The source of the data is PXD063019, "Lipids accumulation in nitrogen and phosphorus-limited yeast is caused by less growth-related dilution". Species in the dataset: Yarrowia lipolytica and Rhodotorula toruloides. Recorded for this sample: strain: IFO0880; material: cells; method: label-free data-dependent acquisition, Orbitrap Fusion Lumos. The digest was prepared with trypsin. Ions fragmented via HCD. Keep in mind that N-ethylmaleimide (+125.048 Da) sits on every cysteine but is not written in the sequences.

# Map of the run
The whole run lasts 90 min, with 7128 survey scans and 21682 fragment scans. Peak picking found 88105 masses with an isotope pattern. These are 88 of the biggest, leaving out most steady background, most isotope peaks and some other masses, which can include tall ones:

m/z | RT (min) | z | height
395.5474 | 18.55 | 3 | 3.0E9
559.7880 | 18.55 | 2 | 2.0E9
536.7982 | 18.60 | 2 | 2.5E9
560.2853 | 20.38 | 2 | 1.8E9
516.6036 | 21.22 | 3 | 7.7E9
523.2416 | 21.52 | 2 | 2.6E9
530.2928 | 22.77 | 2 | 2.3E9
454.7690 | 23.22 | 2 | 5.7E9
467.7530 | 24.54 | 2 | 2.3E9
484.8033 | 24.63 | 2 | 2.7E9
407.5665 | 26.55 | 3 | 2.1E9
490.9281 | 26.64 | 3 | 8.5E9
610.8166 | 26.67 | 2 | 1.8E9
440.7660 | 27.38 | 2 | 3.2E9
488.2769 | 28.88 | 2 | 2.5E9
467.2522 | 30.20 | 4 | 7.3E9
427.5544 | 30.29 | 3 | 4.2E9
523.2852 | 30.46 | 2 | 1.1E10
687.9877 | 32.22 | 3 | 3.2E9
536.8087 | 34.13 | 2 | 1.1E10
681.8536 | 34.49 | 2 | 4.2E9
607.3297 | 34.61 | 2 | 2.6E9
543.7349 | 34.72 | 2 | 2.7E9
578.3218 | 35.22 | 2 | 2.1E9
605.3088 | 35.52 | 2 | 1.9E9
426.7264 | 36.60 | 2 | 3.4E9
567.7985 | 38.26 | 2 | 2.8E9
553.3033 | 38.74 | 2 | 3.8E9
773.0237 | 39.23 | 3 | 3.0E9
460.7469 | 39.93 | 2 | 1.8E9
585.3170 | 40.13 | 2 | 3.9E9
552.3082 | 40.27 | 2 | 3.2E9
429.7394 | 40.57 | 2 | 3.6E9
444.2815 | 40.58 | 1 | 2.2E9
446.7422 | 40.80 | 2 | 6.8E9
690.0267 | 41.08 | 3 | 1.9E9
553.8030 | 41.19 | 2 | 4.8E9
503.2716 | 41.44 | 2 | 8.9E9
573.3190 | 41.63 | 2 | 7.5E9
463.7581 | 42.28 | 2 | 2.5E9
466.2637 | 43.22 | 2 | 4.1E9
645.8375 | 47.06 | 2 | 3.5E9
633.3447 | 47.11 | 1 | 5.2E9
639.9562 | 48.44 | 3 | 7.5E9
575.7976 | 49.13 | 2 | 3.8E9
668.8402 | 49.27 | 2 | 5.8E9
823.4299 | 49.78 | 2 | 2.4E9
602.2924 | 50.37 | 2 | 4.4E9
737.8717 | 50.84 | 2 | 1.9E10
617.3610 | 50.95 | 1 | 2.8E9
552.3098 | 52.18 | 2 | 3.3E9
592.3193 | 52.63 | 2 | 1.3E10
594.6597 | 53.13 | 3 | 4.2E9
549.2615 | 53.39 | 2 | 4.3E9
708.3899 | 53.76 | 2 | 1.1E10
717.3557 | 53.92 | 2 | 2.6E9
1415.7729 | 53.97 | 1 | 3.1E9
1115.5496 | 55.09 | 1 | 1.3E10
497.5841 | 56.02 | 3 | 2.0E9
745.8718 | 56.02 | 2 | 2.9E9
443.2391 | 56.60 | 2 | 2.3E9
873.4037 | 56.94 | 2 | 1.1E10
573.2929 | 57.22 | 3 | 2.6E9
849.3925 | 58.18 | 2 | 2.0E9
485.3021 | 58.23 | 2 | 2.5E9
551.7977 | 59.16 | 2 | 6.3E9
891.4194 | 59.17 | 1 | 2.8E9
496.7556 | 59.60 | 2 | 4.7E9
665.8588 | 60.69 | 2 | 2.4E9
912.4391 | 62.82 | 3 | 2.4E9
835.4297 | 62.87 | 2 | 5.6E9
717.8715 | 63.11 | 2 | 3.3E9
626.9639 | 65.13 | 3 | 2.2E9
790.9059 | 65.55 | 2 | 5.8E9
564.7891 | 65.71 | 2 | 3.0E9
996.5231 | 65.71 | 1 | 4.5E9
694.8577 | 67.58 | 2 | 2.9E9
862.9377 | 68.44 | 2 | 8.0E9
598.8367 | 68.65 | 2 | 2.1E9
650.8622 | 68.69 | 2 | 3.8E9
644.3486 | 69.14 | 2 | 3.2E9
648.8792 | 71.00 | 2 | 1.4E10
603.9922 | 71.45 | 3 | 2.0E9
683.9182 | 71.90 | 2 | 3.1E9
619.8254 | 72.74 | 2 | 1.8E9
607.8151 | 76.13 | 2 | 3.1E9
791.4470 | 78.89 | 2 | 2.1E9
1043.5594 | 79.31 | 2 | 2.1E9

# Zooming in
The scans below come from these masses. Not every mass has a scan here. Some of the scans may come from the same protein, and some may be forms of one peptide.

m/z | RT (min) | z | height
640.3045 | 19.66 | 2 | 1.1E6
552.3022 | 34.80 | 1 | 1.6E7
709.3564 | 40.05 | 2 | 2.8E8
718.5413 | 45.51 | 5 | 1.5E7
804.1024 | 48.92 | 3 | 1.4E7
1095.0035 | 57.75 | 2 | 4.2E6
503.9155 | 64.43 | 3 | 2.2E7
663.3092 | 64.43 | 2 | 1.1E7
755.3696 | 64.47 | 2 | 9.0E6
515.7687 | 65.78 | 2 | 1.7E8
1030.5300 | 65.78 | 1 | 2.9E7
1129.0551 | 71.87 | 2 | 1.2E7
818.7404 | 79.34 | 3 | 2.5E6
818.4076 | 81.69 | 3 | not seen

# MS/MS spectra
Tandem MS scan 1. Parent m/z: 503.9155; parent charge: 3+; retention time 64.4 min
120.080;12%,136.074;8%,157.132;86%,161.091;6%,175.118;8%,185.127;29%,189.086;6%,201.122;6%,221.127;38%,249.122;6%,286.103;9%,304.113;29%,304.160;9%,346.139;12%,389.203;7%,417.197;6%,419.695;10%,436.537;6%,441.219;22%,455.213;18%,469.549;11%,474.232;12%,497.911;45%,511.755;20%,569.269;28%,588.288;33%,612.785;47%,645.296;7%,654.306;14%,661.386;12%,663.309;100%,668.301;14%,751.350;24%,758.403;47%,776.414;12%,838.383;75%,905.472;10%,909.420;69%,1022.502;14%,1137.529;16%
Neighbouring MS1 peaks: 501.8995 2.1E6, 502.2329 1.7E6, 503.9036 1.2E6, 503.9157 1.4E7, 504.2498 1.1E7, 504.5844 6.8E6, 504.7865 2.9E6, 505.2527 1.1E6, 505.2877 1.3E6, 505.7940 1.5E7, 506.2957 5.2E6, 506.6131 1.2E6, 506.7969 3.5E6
Peak identities: y1 at 175.118, y2 at 304.160, y3 at 441.219, y4 at 588.288, y5 at 751.350, y6 at 838.383, y6^2+ at 419.695, y7 at 909.420, y7^2+ at 455.213, y8 at 1022.502, y8^2+ at 511.755, y9 at 1137.529, y9^2+ at 569.269, y10^2+ at 612.785, y11^2+ at 663.309, b2 at 185.127, y11-H2O^2+ at 654.306, a2 at 157.132, precursor-H2O^3+ at 497.911, int TS-CO at 161.091, int TS at 189.086, int TSD-H2O at 286.103, int TSD at 304.113, int LTSD at 417.197, Imm-F at 120.080, Imm-Y at 136.074
Sequence: ALTSDLASYFHER (99%)
Source protein: Muniscin C-terminal mu homology domain-domain containing protein (AAT19DRAFT_10565, A0A2S9ZZ47)

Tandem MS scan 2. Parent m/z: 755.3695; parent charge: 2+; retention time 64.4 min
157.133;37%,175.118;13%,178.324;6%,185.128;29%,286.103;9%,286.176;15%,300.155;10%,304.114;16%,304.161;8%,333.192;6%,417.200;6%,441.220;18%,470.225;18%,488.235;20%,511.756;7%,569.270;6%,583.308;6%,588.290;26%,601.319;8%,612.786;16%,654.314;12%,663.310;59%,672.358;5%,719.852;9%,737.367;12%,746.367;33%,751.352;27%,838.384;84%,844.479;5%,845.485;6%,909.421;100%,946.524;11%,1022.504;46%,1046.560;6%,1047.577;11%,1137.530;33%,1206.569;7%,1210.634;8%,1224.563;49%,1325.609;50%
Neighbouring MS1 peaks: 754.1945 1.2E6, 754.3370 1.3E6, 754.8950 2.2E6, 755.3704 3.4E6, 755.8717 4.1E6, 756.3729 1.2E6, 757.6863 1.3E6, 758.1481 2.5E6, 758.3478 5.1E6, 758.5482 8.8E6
Same neutral mass as scan 1, at another charge and at about the same time. Recurring here: that scan's y6, y7, y8, y8^2+, y9, y9^2+, y10^2+ and y11^2+.
Peak identities: y1 at 175.118, y2 at 304.161, y3 at 441.220, y4 at 588.290, y5 at 751.352, y6 at 838.384, y7 at 909.421, y8 at 1022.504, y8^2+ at 511.756, y9 at 1137.530, y9^2+ at 569.270, y10 at 1224.563, y10^2+ at 612.786, y11 at 1325.609, y11^2+ at 663.310, y12^2+ at 719.852, b2 at 185.128, b3 at 286.176, b5 at 488.235, b6 at 601.319, b7 at 672.358, b11 at 1206.569, b5-H2O at 470.225, b6-H2O at 583.308, a2 at 157.133, precursor-H2O^2+ at 746.367, int TSD-H2O at 286.103, int DLA at 300.155, int TSD at 304.114, int LTSD at 417.200
Sequence: ALTSDLASYFHER (99%)
Source protein: Muniscin C-terminal mu homology domain-domain containing protein (AAT19DRAFT_10565, A0A2S9ZZ47)

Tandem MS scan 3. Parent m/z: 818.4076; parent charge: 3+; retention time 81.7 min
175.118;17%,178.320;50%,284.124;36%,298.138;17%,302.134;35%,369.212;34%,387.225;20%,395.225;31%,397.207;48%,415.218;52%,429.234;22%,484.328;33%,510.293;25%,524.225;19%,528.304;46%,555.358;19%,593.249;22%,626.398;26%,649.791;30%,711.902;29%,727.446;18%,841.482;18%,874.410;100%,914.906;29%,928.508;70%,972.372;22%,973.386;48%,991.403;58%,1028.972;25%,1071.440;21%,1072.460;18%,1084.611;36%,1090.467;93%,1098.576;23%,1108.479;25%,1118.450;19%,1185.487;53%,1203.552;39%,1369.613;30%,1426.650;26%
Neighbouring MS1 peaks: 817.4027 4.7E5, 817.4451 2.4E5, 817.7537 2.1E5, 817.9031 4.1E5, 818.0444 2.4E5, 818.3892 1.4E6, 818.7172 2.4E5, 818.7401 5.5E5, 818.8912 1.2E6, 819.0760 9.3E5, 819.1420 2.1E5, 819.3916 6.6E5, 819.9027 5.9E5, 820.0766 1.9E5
Peak identities: y1 at 175.118, y4 at 484.328, y5 at 555.358, y6 at 626.398, y7 at 727.446, y8 at 841.482, y9 at 928.508, y11 at 1084.611, b7 at 972.372, b8 at 1071.440, b9 at 1185.487, b9^2+ at 593.249, b10^2+ at 649.791, b11 at 1369.613, b12 at 1426.650
Sequence: DEDRDCIVNLAGVSNTAAPIVR (99%)
Source protein: Ribosome assembly protein 1 (AAT19DRAFT_8556, A0A2T0AHK1)

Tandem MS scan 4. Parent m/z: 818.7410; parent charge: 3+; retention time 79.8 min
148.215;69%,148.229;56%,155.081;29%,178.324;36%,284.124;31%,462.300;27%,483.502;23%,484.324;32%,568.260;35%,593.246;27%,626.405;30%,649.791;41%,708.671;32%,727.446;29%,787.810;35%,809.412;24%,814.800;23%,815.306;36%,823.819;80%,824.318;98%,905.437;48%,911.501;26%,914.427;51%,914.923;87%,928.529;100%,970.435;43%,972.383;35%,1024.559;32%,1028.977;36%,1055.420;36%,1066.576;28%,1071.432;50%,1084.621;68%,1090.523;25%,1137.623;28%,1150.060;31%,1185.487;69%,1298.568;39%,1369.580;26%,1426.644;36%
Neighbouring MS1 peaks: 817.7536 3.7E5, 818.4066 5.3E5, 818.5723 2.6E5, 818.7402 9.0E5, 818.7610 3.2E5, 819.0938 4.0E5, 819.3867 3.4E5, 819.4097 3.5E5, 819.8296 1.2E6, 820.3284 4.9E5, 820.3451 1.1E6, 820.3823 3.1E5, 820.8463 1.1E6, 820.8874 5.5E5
Peak identities: y4 at 484.324, y6 at 626.405, y7 at 727.446, y9 at 928.529, y11 at 1084.621, b7 at 972.383, b8 at 1071.432, b9 at 1185.487, b9^2+ at 593.246, b10 at 1298.568, b10^2+ at 649.791, b11 at 1369.580, b12 at 1426.644, b16^2+ at 914.427, b20^2+ at 1090.523, y9-NH3 at 911.501, y12-H2O at 1137.623, b16^2+ isotope at 914.923
Sequence: DEDRDCIVNLAGVSNTAAPIVR with an M+1 precursor (99%)
Source protein: Ribosome assembly protein 1 (AAT19DRAFT_8556, A0A2T0AHK1)

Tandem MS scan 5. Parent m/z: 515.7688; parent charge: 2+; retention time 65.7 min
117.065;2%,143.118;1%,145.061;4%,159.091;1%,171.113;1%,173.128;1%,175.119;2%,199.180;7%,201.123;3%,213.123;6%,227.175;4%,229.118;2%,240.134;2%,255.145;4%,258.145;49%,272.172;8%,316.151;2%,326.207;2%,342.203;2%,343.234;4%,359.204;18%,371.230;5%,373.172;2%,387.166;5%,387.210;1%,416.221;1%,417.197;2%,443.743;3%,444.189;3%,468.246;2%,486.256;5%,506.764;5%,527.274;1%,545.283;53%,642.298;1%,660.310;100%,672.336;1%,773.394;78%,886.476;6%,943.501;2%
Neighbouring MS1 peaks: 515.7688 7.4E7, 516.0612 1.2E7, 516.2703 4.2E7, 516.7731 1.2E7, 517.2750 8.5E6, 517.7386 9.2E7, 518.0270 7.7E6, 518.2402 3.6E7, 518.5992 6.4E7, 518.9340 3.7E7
Peak identities: y1 at 175.119, y2 at 272.172, y3 at 359.204, y4 at 545.283, y5 at 660.310, y6 at 773.394, y7 at 886.476, y7^2+ at 443.743, y8 at 943.501, b2 at 145.061, b3 at 258.145, b4 at 371.230, b5 at 486.256, b6 at 672.336, y2-NH3 at 255.145, y4-H2O at 527.274, y5-H2O at 642.298, b3-H2O at 240.134, b5-H2O at 468.246, a2 at 117.065, a4 at 343.234, precursor-H2O^2+ at 506.764, int GL-CO at 143.118, int GL at 171.113, int LL-CO at 199.180, int LD-CO at 201.123, int LL at 227.175, int LD at 229.118, int LLD at 342.203, Imm-W at 159.091
Sequence: SGLLDWSPR (99%)
Source protein: Ribosome assembly protein 1 (AAT19DRAFT_8556, A0A2T0AHK1)

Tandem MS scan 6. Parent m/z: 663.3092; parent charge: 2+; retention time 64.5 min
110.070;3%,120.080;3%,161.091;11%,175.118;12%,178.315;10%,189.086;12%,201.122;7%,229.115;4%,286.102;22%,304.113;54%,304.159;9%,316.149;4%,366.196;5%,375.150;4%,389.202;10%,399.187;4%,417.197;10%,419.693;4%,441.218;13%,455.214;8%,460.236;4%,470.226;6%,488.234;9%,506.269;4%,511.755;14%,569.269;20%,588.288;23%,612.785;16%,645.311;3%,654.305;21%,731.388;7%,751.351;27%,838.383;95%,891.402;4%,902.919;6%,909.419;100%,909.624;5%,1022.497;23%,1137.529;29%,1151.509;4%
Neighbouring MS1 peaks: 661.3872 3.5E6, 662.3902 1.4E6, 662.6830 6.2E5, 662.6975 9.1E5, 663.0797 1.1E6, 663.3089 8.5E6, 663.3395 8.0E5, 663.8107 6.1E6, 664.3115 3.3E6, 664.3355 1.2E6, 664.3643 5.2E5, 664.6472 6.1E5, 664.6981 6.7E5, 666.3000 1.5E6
Against scan 2, the neutral mass is about 184.12 Da lighter. Shared peaks include scan 2's y5, y6, y7, y8, y8^2+, y9, y9^2+ and y10^2+. Moved by the same mass: that scan's b5 to 304.113 (b3 here), b6 to 417.197 (b4 here), b7 to 488.234 (b5 here).
Peak identities: y1 at 175.118, y2 at 304.159, y3 at 441.218, y4 at 588.288, y5 at 751.351, y6 at 838.383, y6^2+ at 419.693, y7 at 909.419, y7^2+ at 455.214, y8 at 1022.497, y8^2+ at 511.755, y9 at 1137.529, y9^2+ at 569.269, y10^2+ at 612.785, b2 at 189.086, b3 at 304.113, b4 at 417.197, b5 at 488.234, b10 at 1151.509, y7-H2O at 891.402, b3-H2O at 286.102, b4-H2O at 399.187, b5-H2O at 470.226, a2 at 161.091, a4 at 389.202, a5 at 460.236, precursor-H2O^2+ at 654.305, int DL-CO at 201.122, int DL at 229.115, int SDL at 316.149, Imm-H at 110.070, Imm-F at 120.080
Sequence: TSDLASYFHER (99%)
Source protein: Muniscin C-terminal mu homology domain-domain containing protein (AAT19DRAFT_10565, A0A2S9ZZ47)

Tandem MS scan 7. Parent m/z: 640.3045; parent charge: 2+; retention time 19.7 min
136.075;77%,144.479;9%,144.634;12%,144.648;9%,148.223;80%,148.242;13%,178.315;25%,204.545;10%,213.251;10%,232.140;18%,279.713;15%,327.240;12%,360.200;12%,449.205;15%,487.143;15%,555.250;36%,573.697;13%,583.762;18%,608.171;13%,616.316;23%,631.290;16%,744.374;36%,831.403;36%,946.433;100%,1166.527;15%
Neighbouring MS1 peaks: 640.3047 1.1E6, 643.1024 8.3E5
Peak identities: y2 at 232.140, y3 at 360.200, y5 at 616.316, y6 at 744.374, y7 at 831.403, y8 at 946.433, y9^2+ at 555.250, y10 at 1166.527, y10^2+ at 583.762, b4 at 449.205, precursor-H2O^2+ at 631.290, Imm-Y at 136.075
Sequence: LGYN(deam)SQQQQGR (99%)
Source protein: Golgi apparatus membrane protein TVP38 (FGENESH: predicted gene_3.446, A0A0K3C8S1)

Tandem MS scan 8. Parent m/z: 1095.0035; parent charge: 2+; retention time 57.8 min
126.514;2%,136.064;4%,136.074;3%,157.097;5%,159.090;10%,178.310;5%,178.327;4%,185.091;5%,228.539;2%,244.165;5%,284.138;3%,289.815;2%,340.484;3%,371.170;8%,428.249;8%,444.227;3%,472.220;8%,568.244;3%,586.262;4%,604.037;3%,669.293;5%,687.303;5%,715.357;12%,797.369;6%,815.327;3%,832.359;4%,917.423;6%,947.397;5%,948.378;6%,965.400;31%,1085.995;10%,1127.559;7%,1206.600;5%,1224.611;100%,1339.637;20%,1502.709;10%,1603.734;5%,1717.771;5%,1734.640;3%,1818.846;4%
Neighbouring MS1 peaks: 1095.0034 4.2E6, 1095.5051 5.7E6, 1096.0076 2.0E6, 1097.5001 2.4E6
Peak identities: y2 at 244.165, y4 at 428.249, y7 at 715.357, y9 at 917.423, y11 at 1127.559, y12 at 1224.611, y13 at 1339.637, y14 at 1502.709, y15 at 1603.734, y16 at 1717.771, y17 at 1818.846, b2 at 185.091, b3 at 371.170, b4 at 472.220, b5 at 586.262, b6 at 687.303, b8 at 965.400, y12-H2O at 1206.600, b5-H2O at 568.244, b6-H2O at 669.293, b7-H2O at 832.359, b8-H2O at 947.397, b8-NH3 at 948.378, a2 at 157.097, a4 at 444.227, precursor-H2O^2+ at 1085.995, int PW at 284.138, Imm-Y at 136.074, Imm-W at 159.090
Sequence: SPWTNTYDPPLSDGTEPSPK (99%)
Source protein: F-actin-capping protein subunit beta (FGENESH: predicted gene_10.7, A0A0K3CI44)

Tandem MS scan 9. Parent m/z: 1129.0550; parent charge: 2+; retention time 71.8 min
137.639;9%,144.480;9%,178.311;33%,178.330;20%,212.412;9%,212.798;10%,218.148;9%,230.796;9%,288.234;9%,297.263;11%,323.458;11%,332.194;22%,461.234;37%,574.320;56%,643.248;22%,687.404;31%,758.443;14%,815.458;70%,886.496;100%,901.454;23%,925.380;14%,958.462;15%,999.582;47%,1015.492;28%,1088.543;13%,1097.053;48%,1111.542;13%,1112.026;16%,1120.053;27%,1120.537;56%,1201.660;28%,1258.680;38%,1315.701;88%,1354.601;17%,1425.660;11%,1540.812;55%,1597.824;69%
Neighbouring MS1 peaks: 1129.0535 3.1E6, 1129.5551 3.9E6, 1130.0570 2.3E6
Peak identities: y2 at 218.148, y3 at 332.194, y4 at 461.234, y5 at 574.320, y6 at 687.404, y7 at 758.443, y8 at 815.458, y9 at 886.496, y10 at 999.582, y12 at 1201.660, y13 at 1258.680, y14 at 1315.701, y16 at 1540.812, y17 at 1597.824, y19^2+ at 901.454, y20^2+ at 958.462, y21^2+ at 1015.492, b6-NH3 at 643.248, b9-NH3 at 925.380, b14-NH3 at 1354.601, precursor-CH4SO^2+ at 1097.053, precursor-H2O^2+ at 1120.053, precursor-NH3^2+ at 1120.537
Sequence: LNNNGM(ox)GPQGGAMIAGALLENAK (99%)
Source protein: BY PROTMAP: gi|342320572|gb|EGU12512.1| putative Ran GTPase activator [Rhodotorula glutinis ATCC 204091] (FGENESH: predicted gene_7.25, A0A0K3CDJ9)

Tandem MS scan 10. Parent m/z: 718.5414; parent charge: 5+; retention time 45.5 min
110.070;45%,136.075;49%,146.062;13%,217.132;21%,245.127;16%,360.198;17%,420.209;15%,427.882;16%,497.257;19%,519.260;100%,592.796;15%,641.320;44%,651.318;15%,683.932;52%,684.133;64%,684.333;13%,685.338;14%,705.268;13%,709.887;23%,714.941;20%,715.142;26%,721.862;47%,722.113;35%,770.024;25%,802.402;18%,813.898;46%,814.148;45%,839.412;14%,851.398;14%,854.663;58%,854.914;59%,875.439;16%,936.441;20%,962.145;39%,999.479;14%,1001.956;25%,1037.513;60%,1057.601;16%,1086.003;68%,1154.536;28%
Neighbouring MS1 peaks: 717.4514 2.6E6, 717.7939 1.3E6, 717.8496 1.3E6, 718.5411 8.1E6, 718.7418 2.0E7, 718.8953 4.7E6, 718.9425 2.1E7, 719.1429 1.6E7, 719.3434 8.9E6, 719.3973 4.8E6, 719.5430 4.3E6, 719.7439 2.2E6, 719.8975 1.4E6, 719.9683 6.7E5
Peak identities: y3 at 360.198, y4 at 497.257, y6 at 685.338, y8 at 839.412, y8^2+ at 420.209, y10 at 1037.513, y10^2+ at 519.260, y11^2+ at 592.796, y12^2+ at 641.320, y12^3+ at 427.882, y24^3+ at 875.439, y26^3+ at 962.145, y30^5+ at 651.318, y31^5+ at 683.932, b6 at 705.268, b17^2+ at 1001.956, b19^2+ at 1086.003, b20^2+ at 1154.536, b20^3+ at 770.024, b22^3+ at 851.398, b25^3+ at 936.441, a1 at 146.062, precursor-H2O^5+ at 714.941, precursor-NH3^5+ at 715.142, int PF-CO at 217.132, int PF at 245.127, Imm-H at 110.070, Imm-Y at 136.075, y31^5+ isotope at 684.133, y31^5+ 2nd isotope at 684.333
Sequence: (ac)-MYGSSHPYALQEQRPSQPAHPFPTGPSTHNAR (90%)
Source protein: MIT domain-containing protein (FGENESH: predicted gene_4.7, A0A0K3CCV5)

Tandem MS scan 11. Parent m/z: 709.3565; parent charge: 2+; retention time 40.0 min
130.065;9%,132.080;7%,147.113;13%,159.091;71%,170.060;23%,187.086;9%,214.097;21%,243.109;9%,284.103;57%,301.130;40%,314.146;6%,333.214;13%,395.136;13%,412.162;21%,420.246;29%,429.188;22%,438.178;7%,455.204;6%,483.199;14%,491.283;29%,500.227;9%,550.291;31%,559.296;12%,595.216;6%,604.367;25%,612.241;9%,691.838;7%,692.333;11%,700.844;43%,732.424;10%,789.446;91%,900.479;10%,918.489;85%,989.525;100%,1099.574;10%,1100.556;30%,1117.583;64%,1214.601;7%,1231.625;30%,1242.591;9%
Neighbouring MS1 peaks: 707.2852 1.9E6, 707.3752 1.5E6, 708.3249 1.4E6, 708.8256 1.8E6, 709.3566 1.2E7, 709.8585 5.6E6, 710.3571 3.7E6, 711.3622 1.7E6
Peak identities: y1 at 147.113, y3 at 333.214, y4 at 420.246, y5 at 491.283, y6 at 604.367, y7 at 732.424, y8 at 789.446, y9 at 918.489, y10 at 989.525, y11 at 1117.583, y11^2+ at 559.296, y12 at 1231.625, b2 at 301.130, b3 at 429.188, b4 at 500.227, y9-H2O at 900.479, y11-H2O at 1099.574, y11-NH3 at 1100.556, y11-H2O^2+ at 550.291, y12-NH3 at 1214.601, b2-NH3 at 284.103, b3-NH3 at 412.162, b4-NH3 at 483.199, b5-NH3 at 612.241, precursor-NH3^2+ at 700.844, int NQ at 243.109, int NQA at 314.146, Imm-W at 159.091
Sequence: WNQAEGQLASSVK (99%)
Source protein: Muniscin C-terminal mu homology domain-domain containing protein (AAT19DRAFT_10565, A0A2S9ZZ47)

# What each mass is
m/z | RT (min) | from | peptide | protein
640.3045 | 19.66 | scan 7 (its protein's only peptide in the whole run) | LGYN(deam)SQQQQGR | Golgi apparatus membrane protein TVP38 (A0A0K3C8S1) (rests on one peptide)
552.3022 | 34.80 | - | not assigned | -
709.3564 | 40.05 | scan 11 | WNQAEGQLASSVK | Muniscin C-terminal mu homology domain-domain containing protein (A0A2S9ZZ47)
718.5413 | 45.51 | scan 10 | (ac)-MYGSSHPYALQEQRPSQPAHPFPTGPSTHNAR | MIT domain-containing protein (A0A0K3CCV5)
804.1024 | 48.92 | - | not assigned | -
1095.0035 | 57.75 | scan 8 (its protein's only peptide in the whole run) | SPWTNTYDPPLSDGTEPSPK | F-actin-capping protein subunit beta (A0A0K3CI44) (rests on one peptide)
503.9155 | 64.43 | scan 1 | ALTSDLASYFHER | Muniscin C-terminal mu homology domain-domain containing protein (A0A2S9ZZ47)
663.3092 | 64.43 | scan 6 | TSDLASYFHER | Muniscin C-terminal mu homology domain-domain containing protein (A0A2S9ZZ47)
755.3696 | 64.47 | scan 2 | ALTSDLASYFHER | Muniscin C-terminal mu homology domain-domain containing protein (A0A2S9ZZ47)
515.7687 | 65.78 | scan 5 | SGLLDWSPR | Ribosome assembly protein 1 (A0A2T0AHK1)
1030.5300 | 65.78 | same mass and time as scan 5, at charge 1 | SGLLDWSPR | Ribosome assembly protein 1 (A0A2T0AHK1)
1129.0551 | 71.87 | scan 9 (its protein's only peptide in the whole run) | LNNNGM(ox)GPQGGAMIAGALLENAK | BY PROTMAP: gi|342320572|gb|EGU12512.1| putative Ran GTPase activator [Rhodotorula glutinis ATCC 204091] (A0A0K3CDJ9) (rests on one peptide)
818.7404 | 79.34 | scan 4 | DEDRDCIVNLAGVSNTAAPIVR with an M+1 precursor | Ribosome assembly protein 1 (A0A2T0AHK1)
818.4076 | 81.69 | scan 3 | DEDRDCIVNLAGVSNTAAPIVR | Ribosome assembly protein 1 (A0A2T0AHK1)

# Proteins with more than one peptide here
- Scans 1, 2, 6 and 11: 3 peptides of Muniscin C-terminal mu homology domain-domain containing protein (AAT19DRAFT_10565, A0A2S9ZZ47). These scans cover residues 34-46 and 139-151 of its 974 residues.
- Scans 3, 4 and 5: 2 peptides of Ribosome assembly protein 1 (AAT19DRAFT_8556, A0A2T0AHK1). These scans cover residues 610-631 and 986-994 of its 1134 residues.